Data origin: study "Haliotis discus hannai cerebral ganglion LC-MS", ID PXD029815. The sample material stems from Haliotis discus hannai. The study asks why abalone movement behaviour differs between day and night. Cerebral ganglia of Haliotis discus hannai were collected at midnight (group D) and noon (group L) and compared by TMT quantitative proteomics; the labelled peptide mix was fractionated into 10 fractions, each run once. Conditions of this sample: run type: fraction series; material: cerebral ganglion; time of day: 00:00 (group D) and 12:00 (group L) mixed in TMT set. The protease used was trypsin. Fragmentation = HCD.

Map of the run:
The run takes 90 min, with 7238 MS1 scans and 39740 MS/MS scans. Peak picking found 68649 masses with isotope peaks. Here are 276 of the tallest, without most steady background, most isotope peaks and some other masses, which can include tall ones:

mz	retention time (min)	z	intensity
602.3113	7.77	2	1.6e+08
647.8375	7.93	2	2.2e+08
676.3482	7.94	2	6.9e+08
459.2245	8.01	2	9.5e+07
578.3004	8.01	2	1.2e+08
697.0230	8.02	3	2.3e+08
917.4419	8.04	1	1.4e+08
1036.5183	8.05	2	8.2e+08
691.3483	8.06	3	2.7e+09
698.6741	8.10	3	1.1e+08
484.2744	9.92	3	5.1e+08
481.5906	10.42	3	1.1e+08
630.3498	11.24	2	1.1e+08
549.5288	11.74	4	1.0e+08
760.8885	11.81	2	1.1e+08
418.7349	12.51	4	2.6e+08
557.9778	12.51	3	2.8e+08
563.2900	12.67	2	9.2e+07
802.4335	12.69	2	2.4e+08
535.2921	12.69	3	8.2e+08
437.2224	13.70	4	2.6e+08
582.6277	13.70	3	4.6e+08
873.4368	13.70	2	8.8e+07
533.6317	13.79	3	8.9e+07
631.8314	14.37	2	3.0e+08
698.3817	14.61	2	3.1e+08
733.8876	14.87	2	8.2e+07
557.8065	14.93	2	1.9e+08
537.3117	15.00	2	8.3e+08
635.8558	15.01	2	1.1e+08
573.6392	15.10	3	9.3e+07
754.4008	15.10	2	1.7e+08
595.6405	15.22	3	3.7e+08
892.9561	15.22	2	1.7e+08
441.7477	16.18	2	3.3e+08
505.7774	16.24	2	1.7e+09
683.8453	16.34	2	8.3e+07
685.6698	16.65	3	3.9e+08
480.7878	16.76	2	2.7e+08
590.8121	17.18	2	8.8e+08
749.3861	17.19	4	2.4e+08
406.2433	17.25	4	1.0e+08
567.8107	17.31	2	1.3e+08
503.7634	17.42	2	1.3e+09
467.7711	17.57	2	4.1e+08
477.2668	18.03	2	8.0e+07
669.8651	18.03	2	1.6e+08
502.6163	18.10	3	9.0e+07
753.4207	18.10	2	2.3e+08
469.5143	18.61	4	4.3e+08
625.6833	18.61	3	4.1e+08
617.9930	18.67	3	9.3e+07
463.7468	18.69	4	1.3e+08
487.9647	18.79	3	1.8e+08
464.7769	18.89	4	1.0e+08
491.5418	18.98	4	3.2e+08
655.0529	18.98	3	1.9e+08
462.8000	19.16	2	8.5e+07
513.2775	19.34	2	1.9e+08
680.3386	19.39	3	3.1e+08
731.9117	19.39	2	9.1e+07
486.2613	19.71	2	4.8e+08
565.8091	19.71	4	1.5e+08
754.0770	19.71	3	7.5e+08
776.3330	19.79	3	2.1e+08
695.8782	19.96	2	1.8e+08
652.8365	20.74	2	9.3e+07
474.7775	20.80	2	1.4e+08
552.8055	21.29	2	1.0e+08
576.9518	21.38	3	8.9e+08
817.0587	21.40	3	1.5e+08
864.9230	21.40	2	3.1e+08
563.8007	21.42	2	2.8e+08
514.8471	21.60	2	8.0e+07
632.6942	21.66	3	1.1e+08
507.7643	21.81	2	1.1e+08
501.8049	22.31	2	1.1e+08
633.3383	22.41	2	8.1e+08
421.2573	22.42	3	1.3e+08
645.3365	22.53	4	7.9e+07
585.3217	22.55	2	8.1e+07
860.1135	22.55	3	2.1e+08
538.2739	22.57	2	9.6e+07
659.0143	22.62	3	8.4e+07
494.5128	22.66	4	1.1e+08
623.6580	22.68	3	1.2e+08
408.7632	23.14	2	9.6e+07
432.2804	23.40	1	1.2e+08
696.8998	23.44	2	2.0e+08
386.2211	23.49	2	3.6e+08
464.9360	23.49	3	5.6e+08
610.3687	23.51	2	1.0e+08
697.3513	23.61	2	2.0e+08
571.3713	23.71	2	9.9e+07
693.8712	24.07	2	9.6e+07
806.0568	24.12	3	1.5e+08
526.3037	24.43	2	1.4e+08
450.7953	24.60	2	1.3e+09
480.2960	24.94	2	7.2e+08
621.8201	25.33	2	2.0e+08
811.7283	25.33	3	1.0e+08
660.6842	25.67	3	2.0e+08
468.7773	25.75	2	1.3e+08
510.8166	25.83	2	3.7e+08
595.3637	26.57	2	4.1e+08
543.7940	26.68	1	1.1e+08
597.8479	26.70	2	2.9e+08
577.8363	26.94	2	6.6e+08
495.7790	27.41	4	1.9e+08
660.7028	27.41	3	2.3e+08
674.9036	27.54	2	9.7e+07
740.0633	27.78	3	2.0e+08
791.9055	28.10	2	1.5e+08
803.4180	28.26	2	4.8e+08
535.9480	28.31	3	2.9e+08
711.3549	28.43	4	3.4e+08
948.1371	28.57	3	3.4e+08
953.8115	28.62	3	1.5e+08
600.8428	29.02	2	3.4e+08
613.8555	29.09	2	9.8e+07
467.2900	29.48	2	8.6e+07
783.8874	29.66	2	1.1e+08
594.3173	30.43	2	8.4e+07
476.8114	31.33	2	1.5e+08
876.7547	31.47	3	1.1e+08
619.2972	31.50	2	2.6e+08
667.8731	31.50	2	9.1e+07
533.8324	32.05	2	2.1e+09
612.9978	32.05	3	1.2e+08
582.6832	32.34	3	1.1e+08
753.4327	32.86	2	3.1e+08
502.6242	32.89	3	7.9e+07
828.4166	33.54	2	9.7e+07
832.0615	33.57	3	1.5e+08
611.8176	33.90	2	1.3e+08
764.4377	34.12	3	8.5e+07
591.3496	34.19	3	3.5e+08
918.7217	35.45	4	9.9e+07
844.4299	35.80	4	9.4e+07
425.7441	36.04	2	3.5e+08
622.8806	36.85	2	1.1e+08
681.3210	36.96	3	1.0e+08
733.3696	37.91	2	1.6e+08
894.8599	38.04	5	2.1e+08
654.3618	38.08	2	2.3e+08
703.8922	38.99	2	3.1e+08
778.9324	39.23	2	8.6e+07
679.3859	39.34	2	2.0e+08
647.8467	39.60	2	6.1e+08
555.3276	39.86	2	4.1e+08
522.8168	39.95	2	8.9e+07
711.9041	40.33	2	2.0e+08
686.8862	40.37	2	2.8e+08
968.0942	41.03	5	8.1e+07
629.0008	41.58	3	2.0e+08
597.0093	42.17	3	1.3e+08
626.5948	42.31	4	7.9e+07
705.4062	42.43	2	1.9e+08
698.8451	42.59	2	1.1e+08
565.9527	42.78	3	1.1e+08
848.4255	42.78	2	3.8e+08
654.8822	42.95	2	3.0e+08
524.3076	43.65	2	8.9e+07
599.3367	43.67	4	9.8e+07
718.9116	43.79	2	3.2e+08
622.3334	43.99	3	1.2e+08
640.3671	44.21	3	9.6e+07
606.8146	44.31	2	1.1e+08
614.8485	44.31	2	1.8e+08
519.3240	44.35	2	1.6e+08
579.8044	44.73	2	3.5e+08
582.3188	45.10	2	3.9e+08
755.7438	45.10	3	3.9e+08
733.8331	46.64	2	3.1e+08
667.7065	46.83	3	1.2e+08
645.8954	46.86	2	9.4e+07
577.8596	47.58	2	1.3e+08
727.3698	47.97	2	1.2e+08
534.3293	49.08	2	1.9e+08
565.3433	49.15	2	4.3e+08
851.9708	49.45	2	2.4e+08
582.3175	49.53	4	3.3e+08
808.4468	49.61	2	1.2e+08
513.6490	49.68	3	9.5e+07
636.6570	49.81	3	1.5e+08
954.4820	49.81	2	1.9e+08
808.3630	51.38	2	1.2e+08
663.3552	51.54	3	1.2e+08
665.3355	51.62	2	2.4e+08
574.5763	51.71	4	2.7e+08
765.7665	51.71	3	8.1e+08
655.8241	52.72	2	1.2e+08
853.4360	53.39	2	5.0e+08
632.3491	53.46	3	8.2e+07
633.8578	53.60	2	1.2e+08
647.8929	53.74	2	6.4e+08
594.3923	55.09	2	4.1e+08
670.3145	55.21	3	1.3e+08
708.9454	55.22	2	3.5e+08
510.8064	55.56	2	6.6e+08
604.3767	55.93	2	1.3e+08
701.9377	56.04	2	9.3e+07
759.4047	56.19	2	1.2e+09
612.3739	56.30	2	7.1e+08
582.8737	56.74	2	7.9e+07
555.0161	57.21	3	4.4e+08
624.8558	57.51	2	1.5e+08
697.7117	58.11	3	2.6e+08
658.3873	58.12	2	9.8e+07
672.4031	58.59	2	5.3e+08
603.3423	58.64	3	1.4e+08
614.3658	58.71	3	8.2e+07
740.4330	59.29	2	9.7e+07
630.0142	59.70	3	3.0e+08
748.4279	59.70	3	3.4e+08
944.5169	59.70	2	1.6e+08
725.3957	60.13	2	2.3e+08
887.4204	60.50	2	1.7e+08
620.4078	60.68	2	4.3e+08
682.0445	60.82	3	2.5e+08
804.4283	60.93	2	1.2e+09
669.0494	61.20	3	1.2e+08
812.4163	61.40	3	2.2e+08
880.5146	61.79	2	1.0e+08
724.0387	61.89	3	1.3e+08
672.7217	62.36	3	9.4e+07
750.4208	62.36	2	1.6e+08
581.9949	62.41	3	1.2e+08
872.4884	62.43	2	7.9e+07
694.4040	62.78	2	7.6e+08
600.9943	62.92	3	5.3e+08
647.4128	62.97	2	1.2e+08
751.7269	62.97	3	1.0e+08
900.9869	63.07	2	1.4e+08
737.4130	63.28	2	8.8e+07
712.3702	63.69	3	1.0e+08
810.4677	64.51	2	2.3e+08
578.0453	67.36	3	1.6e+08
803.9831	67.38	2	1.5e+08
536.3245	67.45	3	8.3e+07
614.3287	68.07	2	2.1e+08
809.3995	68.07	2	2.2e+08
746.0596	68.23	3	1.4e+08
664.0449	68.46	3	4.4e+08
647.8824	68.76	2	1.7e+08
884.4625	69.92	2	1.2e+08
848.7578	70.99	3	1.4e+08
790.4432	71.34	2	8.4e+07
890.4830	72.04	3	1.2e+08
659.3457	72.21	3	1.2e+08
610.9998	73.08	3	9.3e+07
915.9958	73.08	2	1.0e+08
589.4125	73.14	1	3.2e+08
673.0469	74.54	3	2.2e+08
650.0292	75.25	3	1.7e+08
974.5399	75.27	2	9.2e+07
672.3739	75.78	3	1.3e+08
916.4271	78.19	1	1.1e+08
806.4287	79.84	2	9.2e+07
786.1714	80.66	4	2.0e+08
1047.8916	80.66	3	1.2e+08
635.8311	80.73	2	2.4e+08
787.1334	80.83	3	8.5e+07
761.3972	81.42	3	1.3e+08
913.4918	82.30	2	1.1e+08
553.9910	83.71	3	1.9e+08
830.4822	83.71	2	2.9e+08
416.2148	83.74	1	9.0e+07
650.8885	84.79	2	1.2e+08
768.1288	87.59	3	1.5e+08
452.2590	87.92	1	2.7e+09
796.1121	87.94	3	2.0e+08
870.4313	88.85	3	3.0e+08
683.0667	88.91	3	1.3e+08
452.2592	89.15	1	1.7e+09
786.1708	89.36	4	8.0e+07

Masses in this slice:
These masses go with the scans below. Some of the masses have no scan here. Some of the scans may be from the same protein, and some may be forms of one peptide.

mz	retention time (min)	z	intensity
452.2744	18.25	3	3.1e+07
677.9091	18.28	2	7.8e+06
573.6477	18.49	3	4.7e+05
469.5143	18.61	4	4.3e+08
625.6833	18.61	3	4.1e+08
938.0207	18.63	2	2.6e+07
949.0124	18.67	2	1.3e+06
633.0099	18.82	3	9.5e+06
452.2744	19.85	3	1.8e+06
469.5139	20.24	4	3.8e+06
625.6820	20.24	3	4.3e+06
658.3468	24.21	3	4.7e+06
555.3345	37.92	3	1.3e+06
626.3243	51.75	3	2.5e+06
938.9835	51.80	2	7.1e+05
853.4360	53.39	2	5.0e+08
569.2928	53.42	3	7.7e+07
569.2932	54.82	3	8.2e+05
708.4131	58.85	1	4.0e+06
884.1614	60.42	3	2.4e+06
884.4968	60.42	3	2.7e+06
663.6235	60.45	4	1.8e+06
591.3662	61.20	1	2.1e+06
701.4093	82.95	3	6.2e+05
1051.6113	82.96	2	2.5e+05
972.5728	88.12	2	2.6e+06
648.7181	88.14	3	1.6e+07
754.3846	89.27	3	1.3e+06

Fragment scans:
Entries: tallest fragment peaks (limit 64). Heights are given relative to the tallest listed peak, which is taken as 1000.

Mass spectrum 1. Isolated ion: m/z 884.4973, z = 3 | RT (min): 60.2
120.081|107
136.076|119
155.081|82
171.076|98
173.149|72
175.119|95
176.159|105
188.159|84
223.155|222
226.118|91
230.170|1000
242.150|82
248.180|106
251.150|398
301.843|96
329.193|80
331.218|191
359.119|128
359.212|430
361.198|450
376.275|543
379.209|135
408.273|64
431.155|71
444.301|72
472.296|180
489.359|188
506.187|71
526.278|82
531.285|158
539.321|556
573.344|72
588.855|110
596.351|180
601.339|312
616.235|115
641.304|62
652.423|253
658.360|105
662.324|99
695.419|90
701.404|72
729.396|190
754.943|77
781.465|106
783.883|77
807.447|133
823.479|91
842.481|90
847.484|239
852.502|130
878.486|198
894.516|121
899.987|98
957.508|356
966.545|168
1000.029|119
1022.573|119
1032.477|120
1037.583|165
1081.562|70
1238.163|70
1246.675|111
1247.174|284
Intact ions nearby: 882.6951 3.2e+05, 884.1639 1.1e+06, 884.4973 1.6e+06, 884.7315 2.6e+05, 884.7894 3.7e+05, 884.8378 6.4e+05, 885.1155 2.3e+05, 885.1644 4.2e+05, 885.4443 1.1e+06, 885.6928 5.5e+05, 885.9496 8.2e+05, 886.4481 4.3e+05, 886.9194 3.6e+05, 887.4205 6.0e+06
Leading candidate: [TMT6plex]-ELEGALDNANK[TMT6plex]ANAEYLK[TMT6plex] isolated at M+1
Chance of being right: 99%
Source protein: Paramyosin (A0A286QYA2, Haliotis discus)
Assignments:
136.076,imm. Y
230.170,intact tag
242.150,GAL internal
331.218,a1
359.212,b1
376.275,y1
444.301,a2
472.296,b2
489.359,y2
573.344,a3
601.339,b3
652.423,y3
658.360,b4
701.404,a5
729.396,b5
754.943,y9^2
781.465,y4
807.447,b11^2
842.481,b6
847.484,y11^2
852.502,y5
878.486,p-17^3
899.987,b13^2
957.508,b7
966.545,y6
1000.029,b15^2
1037.583,y7
1081.562,b16^2

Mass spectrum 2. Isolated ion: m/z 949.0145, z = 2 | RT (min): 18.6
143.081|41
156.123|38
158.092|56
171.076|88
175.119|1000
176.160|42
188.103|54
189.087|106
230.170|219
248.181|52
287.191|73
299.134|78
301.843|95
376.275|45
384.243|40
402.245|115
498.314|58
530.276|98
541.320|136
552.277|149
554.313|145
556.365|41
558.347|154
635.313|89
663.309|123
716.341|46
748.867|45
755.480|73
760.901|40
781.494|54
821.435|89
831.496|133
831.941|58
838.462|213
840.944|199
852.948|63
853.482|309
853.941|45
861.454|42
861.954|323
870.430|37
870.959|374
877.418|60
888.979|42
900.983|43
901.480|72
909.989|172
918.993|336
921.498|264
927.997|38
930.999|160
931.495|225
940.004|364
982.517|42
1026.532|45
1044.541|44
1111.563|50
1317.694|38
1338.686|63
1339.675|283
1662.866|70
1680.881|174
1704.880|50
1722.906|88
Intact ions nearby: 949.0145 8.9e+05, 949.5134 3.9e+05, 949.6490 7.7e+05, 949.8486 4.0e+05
Leading candidate: [TMT6plex]-EK[TMT6plex]DEEIDNIRR with a sodium ion in place of a proton (+21.982 Da) (unlocalised)
Chance of being right: 90%
Source protein: Paramyosin (A0A286QYA2, Haliotis discus)
Assignments:
158.092,y1-17
175.119,y1
230.170,intact tag
541.320,y4-17
558.347,y4
760.901,y10-18^2
852.948,b10-18^2
853.482,b3
861.954,b10^2
940.004,p-18^2
982.517,b4
1026.532,y8-18
1044.541,y8
1111.563,b5
1339.675,b7
1704.880,b10-18
1722.906,b10

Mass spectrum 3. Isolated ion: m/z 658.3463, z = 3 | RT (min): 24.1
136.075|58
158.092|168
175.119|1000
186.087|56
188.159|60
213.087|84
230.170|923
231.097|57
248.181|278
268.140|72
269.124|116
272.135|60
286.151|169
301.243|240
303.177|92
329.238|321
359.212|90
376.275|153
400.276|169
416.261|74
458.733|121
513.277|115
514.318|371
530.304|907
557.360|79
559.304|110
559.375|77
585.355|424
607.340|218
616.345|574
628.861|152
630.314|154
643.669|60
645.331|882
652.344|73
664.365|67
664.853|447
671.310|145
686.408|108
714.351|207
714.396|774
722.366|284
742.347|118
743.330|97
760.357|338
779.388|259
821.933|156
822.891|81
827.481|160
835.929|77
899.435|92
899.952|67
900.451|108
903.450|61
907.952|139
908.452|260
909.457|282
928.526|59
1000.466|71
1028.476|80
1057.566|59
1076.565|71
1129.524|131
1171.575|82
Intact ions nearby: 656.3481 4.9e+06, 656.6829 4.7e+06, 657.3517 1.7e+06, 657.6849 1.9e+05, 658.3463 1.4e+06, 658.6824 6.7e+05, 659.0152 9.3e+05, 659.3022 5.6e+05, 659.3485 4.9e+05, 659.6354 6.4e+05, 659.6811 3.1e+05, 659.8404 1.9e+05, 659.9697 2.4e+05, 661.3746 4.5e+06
Leading candidate: [TMT6plex]-VANAELTERN[Deamidated]DNLQR
Chance of being right: 99%
Source protein: Paramyosin (A0A286QYA2, Haliotis discus)
Assignments:
158.092,y1-17
175.119,y1
186.087,AN internal
213.087,TE-18 internal
230.170,intact tag
231.097,TE internal
272.135,RN[Deamidated] internal
286.151,y2-17
301.243,a1
303.177,y2
329.238,b1
400.276,b2
416.261,y3
458.733,y7^2
513.277,y4-17
514.318,b3
530.304,y4
557.360,a4
585.355,b4
607.340,b9^2
630.314,y10^2
645.331,y5
652.344,p-18^3
664.853,b10^2
714.396,b5
722.366,b11^2
742.347,y6-18
743.330,y6-17
760.357,y6
779.388,b12^2
827.481,b6
835.929,b13^2
899.435,y7-17
899.952,b14^2
900.451,b14^2 iso1
928.526,b7
1028.476,y8-17
1057.566,b8
1129.524,y9-17

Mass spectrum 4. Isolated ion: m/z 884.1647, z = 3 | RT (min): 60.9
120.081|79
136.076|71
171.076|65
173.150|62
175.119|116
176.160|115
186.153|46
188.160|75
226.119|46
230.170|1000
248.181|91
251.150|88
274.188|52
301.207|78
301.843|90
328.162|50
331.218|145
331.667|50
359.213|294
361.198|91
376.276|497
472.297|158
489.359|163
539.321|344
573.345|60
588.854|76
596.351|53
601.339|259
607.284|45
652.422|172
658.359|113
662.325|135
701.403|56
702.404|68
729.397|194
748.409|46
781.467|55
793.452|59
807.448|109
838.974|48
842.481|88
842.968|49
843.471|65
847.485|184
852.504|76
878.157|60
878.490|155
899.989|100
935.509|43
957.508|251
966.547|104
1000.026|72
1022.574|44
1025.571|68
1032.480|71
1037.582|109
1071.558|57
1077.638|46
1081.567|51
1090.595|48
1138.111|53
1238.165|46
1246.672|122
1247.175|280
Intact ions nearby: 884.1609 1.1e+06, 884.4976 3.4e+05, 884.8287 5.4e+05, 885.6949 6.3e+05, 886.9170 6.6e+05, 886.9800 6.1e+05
Leading candidate: [TMT6plex]-ELEGALDNANK[TMT6plex]ANAEYLK[TMT6plex]
Chance of being right: 99%
Source protein: Paramyosin (A0A286QYA2, Haliotis discus)
Assignments:
136.076,imm. Y
230.170,intact tag
331.218,a1
359.213,b1
376.276,y1
472.297,b2
489.359,y2
573.345,a3
601.339,b3
652.422,y3
658.359,b4
701.403,a5
729.397,b5
781.467,y4
807.448,b11^2
838.974,y11-17^2
842.481,b6
842.968,b12^2
843.471,b12^2 iso1
847.485,y11^2
852.504,y5
878.157,p-18^3
878.490,p-17^3
899.989,b13^2
935.509,b14^2
957.508,b7
966.547,y6
1000.026,b15^2
1025.571,y15^2
1037.582,y7
1071.558,b8
1081.567,b16^2
1138.111,b17^2

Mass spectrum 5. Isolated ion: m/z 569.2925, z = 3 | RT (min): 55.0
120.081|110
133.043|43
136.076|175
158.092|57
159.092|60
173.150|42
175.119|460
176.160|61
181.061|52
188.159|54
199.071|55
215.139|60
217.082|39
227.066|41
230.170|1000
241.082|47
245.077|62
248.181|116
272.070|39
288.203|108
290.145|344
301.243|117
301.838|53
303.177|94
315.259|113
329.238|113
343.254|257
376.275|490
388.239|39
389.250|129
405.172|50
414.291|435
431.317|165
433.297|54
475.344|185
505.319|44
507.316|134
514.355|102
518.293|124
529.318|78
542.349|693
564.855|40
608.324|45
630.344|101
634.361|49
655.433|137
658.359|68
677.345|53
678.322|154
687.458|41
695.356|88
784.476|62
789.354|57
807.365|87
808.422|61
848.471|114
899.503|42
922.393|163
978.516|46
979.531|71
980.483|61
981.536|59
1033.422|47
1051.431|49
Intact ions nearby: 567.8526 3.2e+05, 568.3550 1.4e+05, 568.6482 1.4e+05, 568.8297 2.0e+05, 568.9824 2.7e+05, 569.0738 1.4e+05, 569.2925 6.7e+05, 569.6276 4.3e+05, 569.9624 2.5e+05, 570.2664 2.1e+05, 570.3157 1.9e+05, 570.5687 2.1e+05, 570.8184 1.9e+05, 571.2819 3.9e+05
Leading candidate: [TMT6plex]-IAQLEDEC[Carbamidomethyl]ETLR
Chance of being right: 99%
Source protein: Paramyosin (A0A286QYA2, Haliotis discus)
Assignments:
133.043,imm. C(cam)
158.092,y1-17
175.119,y1
230.170,intact tag
288.203,y2
315.259,a1
343.254,b1
389.250,y3
414.291,b2
514.355,a3
518.293,y4
542.349,b3
655.433,b4
678.322,y5
784.476,b5
789.354,y6-18
807.365,y6
899.503,b6
922.393,y7
1033.422,y8-18
1051.431,y8

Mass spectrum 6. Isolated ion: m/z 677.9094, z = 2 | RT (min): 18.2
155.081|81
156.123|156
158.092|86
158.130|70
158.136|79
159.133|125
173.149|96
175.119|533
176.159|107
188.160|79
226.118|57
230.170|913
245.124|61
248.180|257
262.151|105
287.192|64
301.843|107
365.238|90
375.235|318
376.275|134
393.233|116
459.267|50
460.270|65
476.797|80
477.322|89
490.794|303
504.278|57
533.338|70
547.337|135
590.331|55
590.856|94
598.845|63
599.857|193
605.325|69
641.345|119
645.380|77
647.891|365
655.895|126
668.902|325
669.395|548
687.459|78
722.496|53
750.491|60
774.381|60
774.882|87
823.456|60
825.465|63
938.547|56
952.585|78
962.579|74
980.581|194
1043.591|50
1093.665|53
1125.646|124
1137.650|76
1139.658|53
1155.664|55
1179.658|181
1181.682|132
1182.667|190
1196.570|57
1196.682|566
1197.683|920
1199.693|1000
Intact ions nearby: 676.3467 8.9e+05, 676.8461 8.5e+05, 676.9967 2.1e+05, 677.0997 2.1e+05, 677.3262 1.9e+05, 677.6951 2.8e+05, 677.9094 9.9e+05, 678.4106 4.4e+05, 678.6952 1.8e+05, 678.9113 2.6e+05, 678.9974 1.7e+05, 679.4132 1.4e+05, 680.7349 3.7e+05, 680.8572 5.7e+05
Leading candidate: [TMT6plex]-YK[TMT6plex]TEISR
Chance of being right: 99%
Source protein: Paramyosin (A0A286QYA2, Haliotis discus)
Assignments:
158.092,y1-17
175.119,y1
230.170,intact tag
245.124,y2-17
262.151,y2
365.238,a1
375.235,y3
393.233,b1
490.794,b4^2
504.278,y4
547.337,b5^2
590.856,b6^2
605.325,y5
668.902,p-18^2
669.395,p-17^2
722.496,a2
750.491,b2
952.585,a4
962.579,y6
980.581,b4
1093.665,b5

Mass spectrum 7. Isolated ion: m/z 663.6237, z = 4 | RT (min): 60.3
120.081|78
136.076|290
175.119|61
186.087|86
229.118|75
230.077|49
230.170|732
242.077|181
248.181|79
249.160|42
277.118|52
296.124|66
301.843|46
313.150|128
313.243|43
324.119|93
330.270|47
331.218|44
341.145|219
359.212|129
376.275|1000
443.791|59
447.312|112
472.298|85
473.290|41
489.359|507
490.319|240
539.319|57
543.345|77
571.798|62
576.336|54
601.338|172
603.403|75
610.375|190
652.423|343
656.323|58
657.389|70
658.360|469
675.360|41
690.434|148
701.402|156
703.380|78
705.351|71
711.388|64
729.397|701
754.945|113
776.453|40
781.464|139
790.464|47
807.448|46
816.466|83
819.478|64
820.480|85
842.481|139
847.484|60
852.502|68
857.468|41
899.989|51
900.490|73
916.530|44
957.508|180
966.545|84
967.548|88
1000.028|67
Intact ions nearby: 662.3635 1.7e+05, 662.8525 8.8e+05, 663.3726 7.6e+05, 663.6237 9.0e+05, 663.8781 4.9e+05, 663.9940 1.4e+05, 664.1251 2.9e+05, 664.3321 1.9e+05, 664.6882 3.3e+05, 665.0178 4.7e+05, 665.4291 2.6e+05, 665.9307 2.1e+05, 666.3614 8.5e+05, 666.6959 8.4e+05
Leading candidate: [TMT6plex]-ELEGALDNANK[TMT6plex]ANAEYLK[TMT6plex] isolated at M+1
Chance of being right: 99%
Source protein: Paramyosin (A0A286QYA2, Haliotis discus)
Assignments:
136.076,imm. Y
186.087,NA internal
229.118,LD internal
230.077,DN internal
230.170,intact tag
331.218,a1
359.212,b1
376.275,y1
472.298,b2
489.359,y2
543.345,ANK[TMT6plex] internal
601.338,b3
652.423,y3
657.389,NANK[TMT6plex] internal
658.360,b4
701.402,a5
711.388,b5-18
729.397,b5
754.945,y9^2
781.464,y4
790.464,y10^2
807.448,b11^2
842.481,b6
847.484,y11^2
852.502,y5
899.989,b13^2
900.490,b13^2 iso1
957.508,b7
966.545,y6
967.548,y6 iso1
1000.028,b15^2

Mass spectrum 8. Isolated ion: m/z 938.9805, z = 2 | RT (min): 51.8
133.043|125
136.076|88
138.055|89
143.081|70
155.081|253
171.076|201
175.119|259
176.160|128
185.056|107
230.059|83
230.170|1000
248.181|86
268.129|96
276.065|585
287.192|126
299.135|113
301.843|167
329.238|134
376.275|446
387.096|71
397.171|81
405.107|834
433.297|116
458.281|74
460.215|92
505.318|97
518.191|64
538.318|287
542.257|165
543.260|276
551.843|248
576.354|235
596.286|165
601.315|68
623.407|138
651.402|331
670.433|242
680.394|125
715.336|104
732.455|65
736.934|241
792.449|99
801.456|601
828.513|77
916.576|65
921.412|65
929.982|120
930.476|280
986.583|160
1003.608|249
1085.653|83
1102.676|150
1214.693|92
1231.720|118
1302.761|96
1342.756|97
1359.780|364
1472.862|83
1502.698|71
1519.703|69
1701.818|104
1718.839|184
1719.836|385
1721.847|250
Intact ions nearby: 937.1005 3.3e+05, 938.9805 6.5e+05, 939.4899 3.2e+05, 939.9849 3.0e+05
Leading candidate: C[Carbamidomethyl]DELGAEVSALRAEK[TMT6plex]
Chance of being right: 90%
Source protein: Paramyosin (A0A286QYA2, Haliotis discus)
Assignments:
133.043,a1
230.170,intact tag
276.065,b2
376.275,y1
387.096,b3-18
405.107,b3
505.318,y2
518.191,b4
551.843,y8^2
576.354,y3
680.394,y11^2
732.455,y4
736.934,y12^2
792.449,y13-18^2
801.456,y13^2
828.513,y5-17
916.576,y6
929.982,p-18^2
930.476,p-17^2
986.583,y7-17
1003.608,y7
1085.653,y8-17
1102.676,y8
1214.693,y9-17
1231.720,y9
1302.761,y10
1342.756,y11-17
1359.780,y11
1472.862,y12

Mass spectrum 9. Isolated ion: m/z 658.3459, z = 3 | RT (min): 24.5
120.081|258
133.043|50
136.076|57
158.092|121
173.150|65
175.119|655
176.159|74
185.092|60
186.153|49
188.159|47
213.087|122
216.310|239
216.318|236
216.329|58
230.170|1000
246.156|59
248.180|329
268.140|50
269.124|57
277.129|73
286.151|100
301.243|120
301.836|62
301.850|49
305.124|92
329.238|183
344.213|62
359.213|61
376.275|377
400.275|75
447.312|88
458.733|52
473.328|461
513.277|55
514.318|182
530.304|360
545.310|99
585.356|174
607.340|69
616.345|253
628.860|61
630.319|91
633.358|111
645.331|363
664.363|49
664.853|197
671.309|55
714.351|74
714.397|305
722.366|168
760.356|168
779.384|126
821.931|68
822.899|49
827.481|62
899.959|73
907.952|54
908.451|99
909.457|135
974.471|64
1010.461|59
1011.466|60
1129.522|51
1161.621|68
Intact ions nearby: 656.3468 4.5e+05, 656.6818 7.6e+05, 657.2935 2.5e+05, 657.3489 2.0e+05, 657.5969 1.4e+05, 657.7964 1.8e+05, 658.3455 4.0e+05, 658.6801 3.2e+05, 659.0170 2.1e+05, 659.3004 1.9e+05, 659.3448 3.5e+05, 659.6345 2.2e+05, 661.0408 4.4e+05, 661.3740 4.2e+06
Same precursor as scan 3 and at about the same time. The peaks in common include scan 3's b12^2, b14^2, y1, y4, y5, y6, y7^2 and y10^2.
Leading candidate: [TMT6plex]-VANAELTERN[Deamidated]DNLQR
Chance of being right: 99%
Source protein: Paramyosin (A0A286QYA2, Haliotis discus)
Assignments:
158.092,y1-17
175.119,y1
230.170,intact tag
286.151,y2-17
301.243,a1
329.238,b1
400.275,b2
458.733,y7^2
513.277,y4-17
514.318,b3
530.304,y4
585.356,b4
607.340,b9^2
630.319,y10^2
645.331,y5
664.853,b10^2
714.397,b5
722.366,b11^2
760.356,y6
779.384,b12^2
822.899,y14^2
827.481,b6
899.959,b14^2
1129.522,y9-17

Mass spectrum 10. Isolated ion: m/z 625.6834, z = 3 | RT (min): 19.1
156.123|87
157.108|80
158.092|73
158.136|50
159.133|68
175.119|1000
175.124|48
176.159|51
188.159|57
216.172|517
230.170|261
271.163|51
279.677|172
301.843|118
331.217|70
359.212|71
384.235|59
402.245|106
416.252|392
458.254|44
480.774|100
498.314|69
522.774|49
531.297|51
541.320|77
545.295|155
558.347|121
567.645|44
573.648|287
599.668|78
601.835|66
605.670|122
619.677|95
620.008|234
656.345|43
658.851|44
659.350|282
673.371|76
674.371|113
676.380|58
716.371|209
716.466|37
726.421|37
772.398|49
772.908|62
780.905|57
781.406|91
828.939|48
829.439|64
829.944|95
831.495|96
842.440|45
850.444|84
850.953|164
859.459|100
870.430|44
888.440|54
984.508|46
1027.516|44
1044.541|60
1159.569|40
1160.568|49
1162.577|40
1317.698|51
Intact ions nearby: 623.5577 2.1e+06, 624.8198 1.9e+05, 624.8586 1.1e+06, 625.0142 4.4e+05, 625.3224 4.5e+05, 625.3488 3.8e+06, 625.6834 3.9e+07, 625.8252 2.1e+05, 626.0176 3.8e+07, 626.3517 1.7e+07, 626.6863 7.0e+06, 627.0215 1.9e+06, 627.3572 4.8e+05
Against scan 2, this peptide measures about 21.99 Da lighter. Recurring here: that scan's y1, y4 and y8. Moved by the same mass: scan 2's b3 to 831.495, b7 to 1317.698.
Leading candidate: [TMT6plex]-EK[TMT6plex]DEEIDNIRR
Chance of being right: 99%
Source protein: Paramyosin (A0A286QYA2, Haliotis discus)
Assignments:
157.108,y1-18
158.092,y1-17
175.119,y1
230.170,intact tag
271.163,y4-17^2
279.677,y4^2
331.217,y2
359.212,b1
384.235,NIR internal
416.252,b3^2
458.254,y7^2
480.774,b4^2
522.774,y8^2
541.320,y4-17
545.295,b5^2
558.347,y4
601.835,b6^2
619.677,p-18^3
620.008,p-17^3
656.345,y5-17
659.350,b7^2
673.371,y5
716.371,b8^2
716.466,b2
772.908,b9^2
831.495,b3
1027.516,y8-17
1044.541,y8
1159.569,y9
1160.568,y9 iso1
1317.698,b7

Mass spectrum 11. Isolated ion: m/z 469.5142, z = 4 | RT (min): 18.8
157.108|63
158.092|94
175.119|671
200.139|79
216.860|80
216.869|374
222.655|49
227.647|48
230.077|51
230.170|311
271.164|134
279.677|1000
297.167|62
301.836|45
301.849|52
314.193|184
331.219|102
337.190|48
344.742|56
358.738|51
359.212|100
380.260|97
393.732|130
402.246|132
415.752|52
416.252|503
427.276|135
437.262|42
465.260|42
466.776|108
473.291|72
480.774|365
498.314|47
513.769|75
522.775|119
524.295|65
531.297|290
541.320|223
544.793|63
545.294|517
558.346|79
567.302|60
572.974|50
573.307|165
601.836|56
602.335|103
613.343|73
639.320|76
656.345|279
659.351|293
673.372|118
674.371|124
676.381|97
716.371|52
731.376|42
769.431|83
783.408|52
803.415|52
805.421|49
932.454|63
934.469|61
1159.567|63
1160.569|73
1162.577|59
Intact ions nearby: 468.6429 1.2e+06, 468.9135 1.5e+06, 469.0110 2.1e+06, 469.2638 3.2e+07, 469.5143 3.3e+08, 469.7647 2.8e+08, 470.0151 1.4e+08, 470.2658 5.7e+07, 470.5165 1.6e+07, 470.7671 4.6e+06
The same neutral mass as scan 10, at another charge and at about the same time. Shared peaks include that scan's b8^2, y1, y2, y4, y4^2, y5, y8^2 and y9.
Leading candidate: [TMT6plex]-EK[TMT6plex]DEEIDNIRR
Chance of being right: 99%
Source protein: Paramyosin (A0A286QYA2, Haliotis discus)
Assignments:
157.108,y1-18
158.092,y1-17
175.119,y1
222.655,y3^2
230.077,DN internal
230.170,intact tag
271.164,y4-17^2
279.677,y4^2
314.193,y2-17
331.219,y2
337.190,y5^2
358.738,b2^2
359.212,b1
393.732,y6^2
416.252,b3^2
427.276,y3-17
465.260,p-17^4
473.291,K[TMT6plex]D internal
480.774,b4^2
513.769,y8-18^2
522.775,y8^2
541.320,y4-17
545.294,b5^2
558.346,y4
601.836,b6^2
602.335,K[TMT6plex]DE internal
656.345,y5-17
659.351,b7^2
673.372,y5
716.371,b8^2
731.376,K[TMT6plex]DEE internal
769.431,y6-17
1159.567,y9
1160.569,y9 iso1

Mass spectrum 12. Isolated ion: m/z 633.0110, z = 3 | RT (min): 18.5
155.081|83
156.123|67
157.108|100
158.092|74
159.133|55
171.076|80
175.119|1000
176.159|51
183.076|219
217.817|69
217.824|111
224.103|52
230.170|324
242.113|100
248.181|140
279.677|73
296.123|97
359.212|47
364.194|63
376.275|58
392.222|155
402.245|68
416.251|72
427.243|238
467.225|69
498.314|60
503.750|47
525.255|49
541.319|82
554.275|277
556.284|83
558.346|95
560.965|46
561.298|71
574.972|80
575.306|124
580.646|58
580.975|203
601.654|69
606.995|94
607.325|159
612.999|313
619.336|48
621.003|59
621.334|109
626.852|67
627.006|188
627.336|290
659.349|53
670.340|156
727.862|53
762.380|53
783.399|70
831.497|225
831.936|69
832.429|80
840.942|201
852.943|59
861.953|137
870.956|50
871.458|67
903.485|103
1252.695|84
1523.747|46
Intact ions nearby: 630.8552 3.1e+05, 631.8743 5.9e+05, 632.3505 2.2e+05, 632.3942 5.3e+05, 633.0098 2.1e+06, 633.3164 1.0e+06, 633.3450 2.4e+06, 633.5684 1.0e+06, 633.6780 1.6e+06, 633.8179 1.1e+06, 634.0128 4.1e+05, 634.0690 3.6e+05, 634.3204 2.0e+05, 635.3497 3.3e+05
Same neutral mass as scan 2, at another charge and at about the same time. A modification may sit on another residue here, which would move the fragments between the two sites. Shared peaks include that scan's b10^2, y1 and y4.
Leading candidate: [TMT6plex]-EK[TMT6plex]DEEIDNIRR with a sodium ion in place of a proton (+21.982 Da) (unlocalised)
Chance of being right: 90%
Source protein: Paramyosin (A0A286QYA2, Haliotis discus)
Assignments:
157.108,y1-18
158.092,y1-17
175.119,y1
230.170,intact tag
279.677,y4^2
359.212,b1
416.251,b3^2
525.255,y8-17^2
541.319,y4-17
556.284,b5^2
558.346,y4
627.006,p-18^3
627.336,p-17^3
670.340,b7^2
831.497,b3
852.943,b10-18^2
861.953,b10^2

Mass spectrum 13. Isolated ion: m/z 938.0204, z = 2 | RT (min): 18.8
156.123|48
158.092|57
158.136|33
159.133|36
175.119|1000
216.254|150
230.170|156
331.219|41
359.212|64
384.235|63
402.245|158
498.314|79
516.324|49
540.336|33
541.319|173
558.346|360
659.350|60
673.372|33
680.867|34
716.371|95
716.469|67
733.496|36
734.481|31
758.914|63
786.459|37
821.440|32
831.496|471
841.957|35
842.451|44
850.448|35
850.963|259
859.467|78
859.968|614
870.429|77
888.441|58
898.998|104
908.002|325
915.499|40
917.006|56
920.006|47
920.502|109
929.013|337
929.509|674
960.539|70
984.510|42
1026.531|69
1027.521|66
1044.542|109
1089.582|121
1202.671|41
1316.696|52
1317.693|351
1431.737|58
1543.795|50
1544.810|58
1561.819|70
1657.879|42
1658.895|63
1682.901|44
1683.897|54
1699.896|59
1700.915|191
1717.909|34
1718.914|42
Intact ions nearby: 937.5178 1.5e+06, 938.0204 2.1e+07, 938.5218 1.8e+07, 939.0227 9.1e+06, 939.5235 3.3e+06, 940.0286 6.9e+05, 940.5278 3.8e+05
The same neutral mass as scan 11, in a different charge state and at about the same time. Shared peaks include that scan's b1, b7^2, b8^2, y1, y2, y4 and y5.
Leading candidate: [TMT6plex]-EK[TMT6plex]DEEIDNIRR
Chance of being right: 99%
Source protein: Paramyosin (A0A286QYA2, Haliotis discus)
Assignments:
158.092,y1-17
175.119,y1
230.170,intact tag
331.219,y2
359.212,b1
384.235,NIR internal
540.336,y4-18
541.319,y4-17
558.346,y4
659.350,b7^2
673.372,y5
716.371,b8^2
716.469,b2
758.914,y10^2
786.459,y6
831.496,b3
841.957,b10-18^2
842.451,b10-17^2
850.963,b10^2
915.499,y7
929.013,p-18^2
929.509,p-17^2
960.539,b4
1026.531,y8-18
1027.521,y8-17
1044.542,y8
1089.582,b5
1202.671,b6
1317.693,b7
1431.737,b8
1544.810,b9
1682.901,b10-18
1683.897,b10-17
1700.915,b10

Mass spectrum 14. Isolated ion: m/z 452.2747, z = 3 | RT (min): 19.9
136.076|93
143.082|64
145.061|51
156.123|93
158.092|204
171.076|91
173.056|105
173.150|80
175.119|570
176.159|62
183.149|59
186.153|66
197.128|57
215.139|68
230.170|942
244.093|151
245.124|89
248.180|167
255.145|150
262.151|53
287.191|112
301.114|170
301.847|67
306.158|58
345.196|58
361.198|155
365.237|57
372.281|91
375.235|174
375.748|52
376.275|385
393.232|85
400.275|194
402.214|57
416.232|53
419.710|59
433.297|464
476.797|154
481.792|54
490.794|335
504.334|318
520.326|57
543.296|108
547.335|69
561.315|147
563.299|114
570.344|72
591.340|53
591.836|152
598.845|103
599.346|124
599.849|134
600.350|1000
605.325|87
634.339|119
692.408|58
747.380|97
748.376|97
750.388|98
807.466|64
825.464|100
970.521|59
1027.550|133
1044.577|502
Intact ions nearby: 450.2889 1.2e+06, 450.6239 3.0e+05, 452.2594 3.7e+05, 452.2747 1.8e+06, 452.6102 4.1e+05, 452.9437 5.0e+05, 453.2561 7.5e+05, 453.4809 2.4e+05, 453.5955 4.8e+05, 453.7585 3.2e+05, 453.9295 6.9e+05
Same neutral mass as scan 6, in a different charge state, but 2 min later. Shared peaks include that scan's b1, b4^2, b5^2, y1, y2, y3 and y5.
Leading candidate: [TMT6plex]-YK[TMT6plex]TEISR
Chance of being right: 98%
Source protein: Paramyosin (A0A286QYA2, Haliotis discus)
Assignments:
136.076,imm. Y
158.092,y1-17
175.119,y1
230.170,intact tag
245.124,y2-17
262.151,y2
365.237,a1
375.235,y3
375.748,b2^2
393.232,b1
481.792,y6^2
490.794,b4^2
547.335,b5^2
605.325,y5

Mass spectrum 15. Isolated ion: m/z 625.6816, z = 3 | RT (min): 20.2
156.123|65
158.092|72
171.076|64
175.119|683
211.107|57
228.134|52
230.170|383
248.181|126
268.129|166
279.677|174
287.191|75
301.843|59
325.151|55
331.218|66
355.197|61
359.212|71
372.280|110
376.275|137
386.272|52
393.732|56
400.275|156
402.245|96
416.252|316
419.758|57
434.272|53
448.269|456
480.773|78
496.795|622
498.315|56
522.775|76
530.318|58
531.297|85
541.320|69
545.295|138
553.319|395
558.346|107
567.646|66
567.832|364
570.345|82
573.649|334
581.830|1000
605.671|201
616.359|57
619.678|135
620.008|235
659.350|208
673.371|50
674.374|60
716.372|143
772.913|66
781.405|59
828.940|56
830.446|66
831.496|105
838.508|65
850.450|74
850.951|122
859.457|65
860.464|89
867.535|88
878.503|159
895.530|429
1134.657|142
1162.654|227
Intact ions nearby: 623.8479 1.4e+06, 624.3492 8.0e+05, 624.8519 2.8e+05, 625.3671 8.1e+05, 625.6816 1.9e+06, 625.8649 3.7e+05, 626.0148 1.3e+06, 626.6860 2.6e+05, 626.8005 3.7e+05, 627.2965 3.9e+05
The same neutral mass as scan 13, in a different charge state. Recurring here: scan 13's b1, b3, b7^2, b8^2, y1, y2, y4 and y5.
Leading candidate: [TMT6plex]-EK[TMT6plex]DEEIDNIRR
Chance of being right: 99%
Source protein: Paramyosin (A0A286QYA2, Haliotis discus)
Assignments:
158.092,y1-17
175.119,y1
230.170,intact tag
279.677,y4^2
331.218,y2
359.212,b1
393.732,y6^2
416.252,b3^2
480.773,b4^2
522.775,y8^2
541.320,y4-17
545.295,b5^2
558.346,y4
619.678,p-18^3
620.008,p-17^3
659.350,b7^2
673.371,y5
716.372,b8^2
772.913,b9^2
831.496,b3

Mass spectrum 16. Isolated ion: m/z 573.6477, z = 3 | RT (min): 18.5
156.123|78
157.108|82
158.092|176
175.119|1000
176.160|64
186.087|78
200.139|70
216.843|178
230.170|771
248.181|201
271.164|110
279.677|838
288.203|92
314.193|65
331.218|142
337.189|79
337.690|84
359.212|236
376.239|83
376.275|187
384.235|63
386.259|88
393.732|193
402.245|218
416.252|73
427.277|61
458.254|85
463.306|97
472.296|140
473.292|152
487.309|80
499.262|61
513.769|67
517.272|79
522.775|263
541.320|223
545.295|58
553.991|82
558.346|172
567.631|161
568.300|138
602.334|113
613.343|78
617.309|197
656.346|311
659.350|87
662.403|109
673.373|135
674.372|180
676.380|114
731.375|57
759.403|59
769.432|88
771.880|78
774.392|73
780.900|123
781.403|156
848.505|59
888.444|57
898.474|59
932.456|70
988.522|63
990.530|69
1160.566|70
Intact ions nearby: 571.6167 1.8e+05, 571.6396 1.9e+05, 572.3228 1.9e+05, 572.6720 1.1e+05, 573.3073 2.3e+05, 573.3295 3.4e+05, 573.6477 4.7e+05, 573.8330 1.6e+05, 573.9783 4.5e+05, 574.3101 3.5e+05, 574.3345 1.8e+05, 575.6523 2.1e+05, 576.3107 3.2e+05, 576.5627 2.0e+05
Compared with scan 15, this peptide measures about 156.10 Da lighter. The peaks in common include that scan's b1, b3^2, b5^2, b7^2 and y1. Moved by the same mass: that scan's y4 to 402.245 (y3 here), y5 to 517.272 (y4 here).
Leading candidate: [TMT6plex]-EK[TMT6plex]DEEIDNIR
Chance of being right: 99%
Source protein: Paramyosin (A0A286QYA2, Haliotis discus)
Assignments:
157.108,y1-18
158.092,y1-17
175.119,y1
230.170,intact tag
288.203,y2
331.218,a1
359.212,b1
384.235,y3-18
402.245,y3
416.252,b3^2
499.262,y4-18
517.272,y4
545.295,b5^2
602.334,K[TMT6plex]DE internal
659.350,b7^2
731.375,K[TMT6plex]DEE internal
759.403,y6
888.444,y7

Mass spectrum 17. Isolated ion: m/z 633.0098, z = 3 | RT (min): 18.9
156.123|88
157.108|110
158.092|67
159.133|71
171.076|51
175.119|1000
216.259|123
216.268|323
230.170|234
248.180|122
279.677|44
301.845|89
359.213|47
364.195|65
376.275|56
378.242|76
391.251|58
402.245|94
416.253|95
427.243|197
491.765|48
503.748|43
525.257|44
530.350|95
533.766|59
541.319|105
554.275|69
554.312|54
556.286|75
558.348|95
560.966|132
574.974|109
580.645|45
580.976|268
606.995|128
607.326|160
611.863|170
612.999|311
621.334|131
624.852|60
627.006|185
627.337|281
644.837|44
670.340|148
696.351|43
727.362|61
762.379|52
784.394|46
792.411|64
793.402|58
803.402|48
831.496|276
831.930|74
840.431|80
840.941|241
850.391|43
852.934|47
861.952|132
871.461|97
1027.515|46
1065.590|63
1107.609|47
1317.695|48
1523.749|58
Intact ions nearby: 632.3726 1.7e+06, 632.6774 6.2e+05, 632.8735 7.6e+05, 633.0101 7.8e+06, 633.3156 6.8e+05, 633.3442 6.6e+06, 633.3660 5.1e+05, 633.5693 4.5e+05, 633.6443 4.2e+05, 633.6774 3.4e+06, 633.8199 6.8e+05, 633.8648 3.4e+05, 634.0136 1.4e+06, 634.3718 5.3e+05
Same precursor as scan 12 and at about the same time. Recurring here: scan 12's b3, b3^2, b5^2, b7^2, b10^2, y1, y4 and y4^2.
Leading candidate: [TMT6plex]-EK[TMT6plex]DEEIDNIRR and a sodium ion in place of a proton (+21.982 Da), position not fixed by the fragments
Chance of being right: 90%
Source protein: Paramyosin (A0A286QYA2, Haliotis discus)
Assignments:
157.108,y1-18
158.092,y1-17
175.119,y1
230.170,intact tag
279.677,y4^2
359.213,b1
416.253,b3^2
491.765,b4^2
525.257,y8-17^2
533.766,y8^2
541.319,y4-17
556.286,b5^2
558.348,y4
627.006,p-18^3
627.337,p-17^3
670.340,b7^2
727.362,b8^2
831.496,b3
861.952,b10^2

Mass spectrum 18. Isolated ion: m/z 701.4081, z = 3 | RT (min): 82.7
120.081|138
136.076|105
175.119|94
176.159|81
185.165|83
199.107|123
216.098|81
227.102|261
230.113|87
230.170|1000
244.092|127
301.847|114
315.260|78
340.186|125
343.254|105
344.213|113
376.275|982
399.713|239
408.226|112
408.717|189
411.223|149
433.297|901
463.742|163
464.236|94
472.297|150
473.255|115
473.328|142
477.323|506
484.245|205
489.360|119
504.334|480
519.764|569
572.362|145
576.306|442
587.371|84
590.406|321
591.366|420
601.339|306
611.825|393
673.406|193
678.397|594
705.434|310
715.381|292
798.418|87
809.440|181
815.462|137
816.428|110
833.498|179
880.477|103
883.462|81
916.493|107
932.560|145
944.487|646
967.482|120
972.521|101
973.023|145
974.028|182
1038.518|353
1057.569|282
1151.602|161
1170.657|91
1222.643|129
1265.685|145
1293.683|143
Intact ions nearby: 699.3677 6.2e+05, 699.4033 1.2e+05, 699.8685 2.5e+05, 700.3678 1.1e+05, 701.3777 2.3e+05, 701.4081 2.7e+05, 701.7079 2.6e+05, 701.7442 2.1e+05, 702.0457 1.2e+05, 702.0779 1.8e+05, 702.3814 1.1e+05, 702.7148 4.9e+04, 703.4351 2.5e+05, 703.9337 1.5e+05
Leading candidate: [TMT6plex]-ELENTQIIVQDLTK[TMT6plex]
Chance of being right: 99%
Source protein: Paramyosin (A0A286QYA2, Haliotis discus)
Assignments:
230.170,intact tag
344.213,y4-18^2
376.275,y1
472.297,b2
477.323,y2
590.406,y3
601.339,b3
705.434,y4
715.381,b4
798.418,b5-18
816.428,b5
833.498,y5
916.493,a6
932.560,y6
944.487,b6
1057.569,b7
1170.657,b8

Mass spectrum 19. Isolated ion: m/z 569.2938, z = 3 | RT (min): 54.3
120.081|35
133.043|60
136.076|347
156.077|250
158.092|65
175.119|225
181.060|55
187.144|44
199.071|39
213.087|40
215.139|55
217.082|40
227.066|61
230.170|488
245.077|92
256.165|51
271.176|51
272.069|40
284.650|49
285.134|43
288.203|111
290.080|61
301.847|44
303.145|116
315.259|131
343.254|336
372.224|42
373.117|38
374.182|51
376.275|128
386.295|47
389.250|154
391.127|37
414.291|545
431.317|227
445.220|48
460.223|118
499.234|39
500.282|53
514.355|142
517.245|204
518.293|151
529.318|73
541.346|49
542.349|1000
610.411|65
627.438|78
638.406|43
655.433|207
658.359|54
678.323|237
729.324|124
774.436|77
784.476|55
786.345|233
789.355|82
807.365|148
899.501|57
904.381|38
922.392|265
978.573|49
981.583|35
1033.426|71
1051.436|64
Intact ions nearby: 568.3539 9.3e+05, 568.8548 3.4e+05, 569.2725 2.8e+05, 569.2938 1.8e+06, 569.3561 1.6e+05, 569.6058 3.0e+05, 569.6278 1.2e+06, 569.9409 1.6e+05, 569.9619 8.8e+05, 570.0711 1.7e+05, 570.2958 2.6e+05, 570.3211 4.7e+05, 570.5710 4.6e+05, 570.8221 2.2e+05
The same precursor as scan 5. Recurring here: that scan's y1, y2, y3, y4, y5, y6, y7 and y8.
Leading candidate: [TMT6plex]-IAQLEDEC[Carbamidomethyl]ETLR
Chance of being right: 99%
Source protein: Paramyosin (A0A286QYA2, Haliotis discus)
Assignments:
133.043,imm. C(cam)
158.092,y1-17
175.119,y1
187.144,TL-28 internal
215.139,TL internal
217.082,ED-28 internal
227.066,ED-18 internal
230.170,intact tag
245.077,ED internal
271.176,y2-17
272.069,EC[Carbamidomethyl]-18 internal
288.203,y2
290.080,EC[Carbamidomethyl] internal
315.259,a1
343.254,b1
372.224,y3-17
373.117,C[Carbamidomethyl]ET-18 internal
386.295,a2
389.250,y3
391.127,C[Carbamidomethyl]ET internal
414.291,b2
500.282,y4-18
514.355,a3
518.293,y4
542.349,b3
627.438,a4
638.406,b4-17
655.433,b4
678.323,y5
784.476,b5
789.355,y6-18
807.365,y6
899.501,b6
904.381,y7-18
922.392,y7
1033.426,y8-18
1051.436,y8

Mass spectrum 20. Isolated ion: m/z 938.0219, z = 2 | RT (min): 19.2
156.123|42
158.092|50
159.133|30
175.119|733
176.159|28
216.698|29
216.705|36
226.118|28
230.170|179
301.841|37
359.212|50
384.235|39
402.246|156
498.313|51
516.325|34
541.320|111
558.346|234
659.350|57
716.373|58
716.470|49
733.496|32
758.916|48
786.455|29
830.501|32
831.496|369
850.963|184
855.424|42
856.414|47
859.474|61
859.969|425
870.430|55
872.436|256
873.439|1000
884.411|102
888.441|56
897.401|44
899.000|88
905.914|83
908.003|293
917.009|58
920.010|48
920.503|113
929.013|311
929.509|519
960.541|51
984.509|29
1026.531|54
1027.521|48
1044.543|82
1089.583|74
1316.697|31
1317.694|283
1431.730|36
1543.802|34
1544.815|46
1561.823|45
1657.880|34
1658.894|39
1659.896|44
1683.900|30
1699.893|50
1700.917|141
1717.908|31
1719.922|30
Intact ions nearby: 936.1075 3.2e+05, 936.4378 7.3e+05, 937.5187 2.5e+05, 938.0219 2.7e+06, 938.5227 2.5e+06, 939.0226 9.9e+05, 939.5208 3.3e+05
The same neutral mass as scan 10, at another charge and at about the same time. Recurring here: scan 10's b2, b3, b7, b7^2, b8^2, y1, y4 and y8.
Leading candidate: [TMT6plex]-EK[TMT6plex]DEEIDNIRR
Chance of being right: 99%
Source protein: Paramyosin (A0A286QYA2, Haliotis discus)
Assignments:
158.092,y1-17
175.119,y1
230.170,intact tag
359.212,b1
384.235,NIR internal
541.320,y4-17
558.346,y4
659.350,b7^2
716.373,b8^2
716.470,b2
758.916,y10^2
786.455,y6
831.496,b3
850.963,b10^2
929.013,p-18^2
929.509,p-17^2
960.541,b4
1026.531,y8-18
1027.521,y8-17
1044.543,y8
1089.583,b5
1317.694,b7
1431.730,b8
1544.815,b9
1683.900,b10-17
1700.917,b10

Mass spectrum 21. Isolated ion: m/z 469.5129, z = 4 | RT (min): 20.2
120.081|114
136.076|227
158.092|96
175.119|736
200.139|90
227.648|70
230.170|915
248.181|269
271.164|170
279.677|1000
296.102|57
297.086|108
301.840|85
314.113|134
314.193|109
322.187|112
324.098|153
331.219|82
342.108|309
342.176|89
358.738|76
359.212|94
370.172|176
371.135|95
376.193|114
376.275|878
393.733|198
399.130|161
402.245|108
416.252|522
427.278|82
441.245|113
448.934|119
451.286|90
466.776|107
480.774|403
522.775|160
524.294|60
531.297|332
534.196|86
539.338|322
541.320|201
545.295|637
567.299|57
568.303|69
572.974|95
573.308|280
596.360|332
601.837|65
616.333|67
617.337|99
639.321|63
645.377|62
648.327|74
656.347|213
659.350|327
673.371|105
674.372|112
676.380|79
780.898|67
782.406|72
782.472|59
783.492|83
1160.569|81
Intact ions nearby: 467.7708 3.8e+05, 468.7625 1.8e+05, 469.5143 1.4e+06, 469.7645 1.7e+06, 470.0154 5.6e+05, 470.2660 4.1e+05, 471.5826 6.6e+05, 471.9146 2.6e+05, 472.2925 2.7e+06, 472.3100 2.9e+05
Same neutral mass as scan 15, in a different charge state and at about the same time. Recurring here: that scan's b5^2, b7^2, y1, y2, y4^2, y5, y6^2 and y8^2.
Leading candidate: [TMT6plex]-EK[TMT6plex]DEEIDNIRR
Chance of being right: 99%
Source protein: Paramyosin (A0A286QYA2, Haliotis discus)
Assignments:
158.092,y1-17
175.119,y1
230.170,intact tag
271.164,y4-17^2
279.677,y4^2
314.193,y2-17
331.219,y2
358.738,b2^2
359.212,b1
393.733,y6^2
416.252,b3^2
427.278,y3-17
480.774,b4^2
522.775,y8^2
541.320,y4-17
545.295,b5^2
601.837,b6^2
656.347,y5-17
659.350,b7^2
673.371,y5

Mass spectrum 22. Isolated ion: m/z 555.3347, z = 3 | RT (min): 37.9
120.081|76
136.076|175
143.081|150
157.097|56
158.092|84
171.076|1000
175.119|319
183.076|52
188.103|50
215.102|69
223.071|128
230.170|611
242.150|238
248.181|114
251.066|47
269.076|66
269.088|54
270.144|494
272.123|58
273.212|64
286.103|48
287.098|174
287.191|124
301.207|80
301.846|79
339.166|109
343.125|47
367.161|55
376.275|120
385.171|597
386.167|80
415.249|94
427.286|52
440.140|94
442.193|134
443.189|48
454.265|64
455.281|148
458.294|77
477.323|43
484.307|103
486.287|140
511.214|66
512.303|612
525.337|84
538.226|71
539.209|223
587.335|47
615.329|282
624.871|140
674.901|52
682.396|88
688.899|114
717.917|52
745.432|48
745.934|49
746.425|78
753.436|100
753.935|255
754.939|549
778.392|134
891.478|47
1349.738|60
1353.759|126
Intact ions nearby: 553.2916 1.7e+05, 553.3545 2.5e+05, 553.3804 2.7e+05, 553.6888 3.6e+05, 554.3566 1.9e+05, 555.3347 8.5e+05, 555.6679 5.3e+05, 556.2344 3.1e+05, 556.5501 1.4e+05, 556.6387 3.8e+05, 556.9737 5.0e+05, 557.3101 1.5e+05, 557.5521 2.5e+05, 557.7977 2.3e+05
Leading candidate: [TMT6plex]-ANAEYLK[TMT6plex]QIR
Chance of being right: 99%
Source protein: Paramyosin (A0A286QYA2, Haliotis discus)
Assignments:
136.076,imm. Y
158.092,y1-17
175.119,y1
230.170,intact tag
273.212,a1
301.207,b1
415.249,b2
458.294,a3
486.287,b3
525.337,y6^2
587.335,a4
615.329,b4
624.871,b7^2
682.396,y9^2
688.899,b8^2
778.392,b5
891.478,b6

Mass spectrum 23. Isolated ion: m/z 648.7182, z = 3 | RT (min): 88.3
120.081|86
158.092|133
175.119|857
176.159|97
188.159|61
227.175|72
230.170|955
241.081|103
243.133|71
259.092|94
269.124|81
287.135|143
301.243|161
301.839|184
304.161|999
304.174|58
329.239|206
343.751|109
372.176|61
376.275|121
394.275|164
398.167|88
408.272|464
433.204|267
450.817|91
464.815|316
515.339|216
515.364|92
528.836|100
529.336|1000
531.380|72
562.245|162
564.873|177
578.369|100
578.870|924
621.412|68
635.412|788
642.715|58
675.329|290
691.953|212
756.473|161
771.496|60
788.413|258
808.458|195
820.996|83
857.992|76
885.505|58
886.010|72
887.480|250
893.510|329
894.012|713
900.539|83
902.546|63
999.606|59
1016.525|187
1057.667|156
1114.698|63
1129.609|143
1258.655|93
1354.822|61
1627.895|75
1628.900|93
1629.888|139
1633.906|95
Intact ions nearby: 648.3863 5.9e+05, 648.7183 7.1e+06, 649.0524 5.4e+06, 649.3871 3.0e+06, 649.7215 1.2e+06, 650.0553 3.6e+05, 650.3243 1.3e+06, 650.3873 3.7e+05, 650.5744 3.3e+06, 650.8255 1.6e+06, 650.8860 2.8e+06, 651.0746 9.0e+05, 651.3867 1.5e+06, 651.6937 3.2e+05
Leading candidate: [TMT6plex]-VK[TMT6plex]ELEVLLEEER
Chance of being right: 99%
Source protein: Paramyosin (A0A286QYA2, Haliotis discus)
Assignments:
158.092,y1-17
175.119,y1
227.175,LL internal
230.170,intact tag
241.081,EE-18 internal
243.133,EL internal
259.092,EE internal
287.135,y2-17
301.243,a1
304.161,y2
329.239,b1
343.751,b2^2
372.176,ELE internal
408.272,b3^2
433.204,y3
464.815,b4^2
529.336,b5^2
562.245,y4
578.870,b6^2
635.412,b7^2
642.715,p-18^3
675.329,y5
691.953,b8^2
756.473,b9^2
788.413,y6
808.458,y11^2
820.996,b10^2
887.480,y7
1016.525,y8
1057.667,b5
1129.609,y9
1258.655,y10

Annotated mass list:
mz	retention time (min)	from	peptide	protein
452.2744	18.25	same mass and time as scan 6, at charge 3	[TMT6plex]-YK[TMT6plex]TEISR	Paramyosin (A0A286QYA2)
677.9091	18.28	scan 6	[TMT6plex]-YK[TMT6plex]TEISR	Paramyosin (A0A286QYA2)
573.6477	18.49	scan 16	[TMT6plex]-EK[TMT6plex]DEEIDNIR	Paramyosin (A0A286QYA2)
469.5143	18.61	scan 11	[TMT6plex]-EK[TMT6plex]DEEIDNIRR	Paramyosin (A0A286QYA2)
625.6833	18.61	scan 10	[TMT6plex]-EK[TMT6plex]DEEIDNIRR	Paramyosin (A0A286QYA2)
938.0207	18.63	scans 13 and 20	[TMT6plex]-EK[TMT6plex]DEEIDNIRR	Paramyosin (A0A286QYA2)
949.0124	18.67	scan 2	[TMT6plex]-EK[TMT6plex]DEEIDNIRR with a sodium ion in place of a proton (+21.982 Da) (unlocalised)	Paramyosin (A0A286QYA2)
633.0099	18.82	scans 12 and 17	[TMT6plex]-EK[TMT6plex]DEEIDNIRR plus a sodium ion in place of a proton (+21.982 Da), site not determined	Paramyosin (A0A286QYA2)
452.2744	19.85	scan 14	[TMT6plex]-YK[TMT6plex]TEISR	Paramyosin (A0A286QYA2)
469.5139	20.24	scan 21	[TMT6plex]-EK[TMT6plex]DEEIDNIRR	Paramyosin (A0A286QYA2)
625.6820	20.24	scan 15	[TMT6plex]-EK[TMT6plex]DEEIDNIRR	Paramyosin (A0A286QYA2)
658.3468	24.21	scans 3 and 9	[TMT6plex]-VANAELTERN[Deamidated]DNLQR	Paramyosin (A0A286QYA2)
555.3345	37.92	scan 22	[TMT6plex]-ANAEYLK[TMT6plex]QIR	Paramyosin (A0A286QYA2)
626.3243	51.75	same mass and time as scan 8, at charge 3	C[Carbamidomethyl]DELGAEVSALRAEK[TMT6plex]	Paramyosin (A0A286QYA2)
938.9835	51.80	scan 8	C[Carbamidomethyl]DELGAEVSALRAEK[TMT6plex]	Paramyosin (A0A286QYA2)
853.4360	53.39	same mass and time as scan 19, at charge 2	[TMT6plex]-IAQLEDEC[Carbamidomethyl]ETLR	Paramyosin (A0A286QYA2)
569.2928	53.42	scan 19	[TMT6plex]-IAQLEDEC[Carbamidomethyl]ETLR	Paramyosin (A0A286QYA2)
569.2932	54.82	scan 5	[TMT6plex]-IAQLEDEC[Carbamidomethyl]ETLR	Paramyosin (A0A286QYA2)
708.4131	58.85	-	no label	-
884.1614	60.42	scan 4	[TMT6plex]-ELEGALDNANK[TMT6plex]ANAEYLK[TMT6plex]	Paramyosin (A0A286QYA2)
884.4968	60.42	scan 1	[TMT6plex]-ELEGALDNANK[TMT6plex]ANAEYLK[TMT6plex] isolated at M+1	Paramyosin (A0A286QYA2)
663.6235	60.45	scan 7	[TMT6plex]-ELEGALDNANK[TMT6plex]ANAEYLK[TMT6plex] isolated at M+1	Paramyosin (A0A286QYA2)
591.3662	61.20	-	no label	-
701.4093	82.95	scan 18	[TMT6plex]-ELENTQIIVQDLTK[TMT6plex]	Paramyosin (A0A286QYA2)
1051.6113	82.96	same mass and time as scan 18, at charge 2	[TMT6plex]-ELENTQIIVQDLTK[TMT6plex]	Paramyosin (A0A286QYA2)
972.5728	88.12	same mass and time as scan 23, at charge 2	[TMT6plex]-VK[TMT6plex]ELEVLLEEER	Paramyosin (A0A286QYA2)
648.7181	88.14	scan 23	[TMT6plex]-VK[TMT6plex]ELEVLLEEER	Paramyosin (A0A286QYA2)
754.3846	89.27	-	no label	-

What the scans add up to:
- Scans 1, 2, 3, 4, 5, 6, 7, 8, 9, 10, 11, 12, 13, 14, 15, 16, 17, 18, 19, 20, 21, 22 and 23: 10 peptides of Paramyosin (A0A286QYA2, Haliotis discus). These scans cover residues 319-330, 353-366, 382-396, 408-422, 500-510, 530-536, 547-567 and 573-584 of its 860 residues.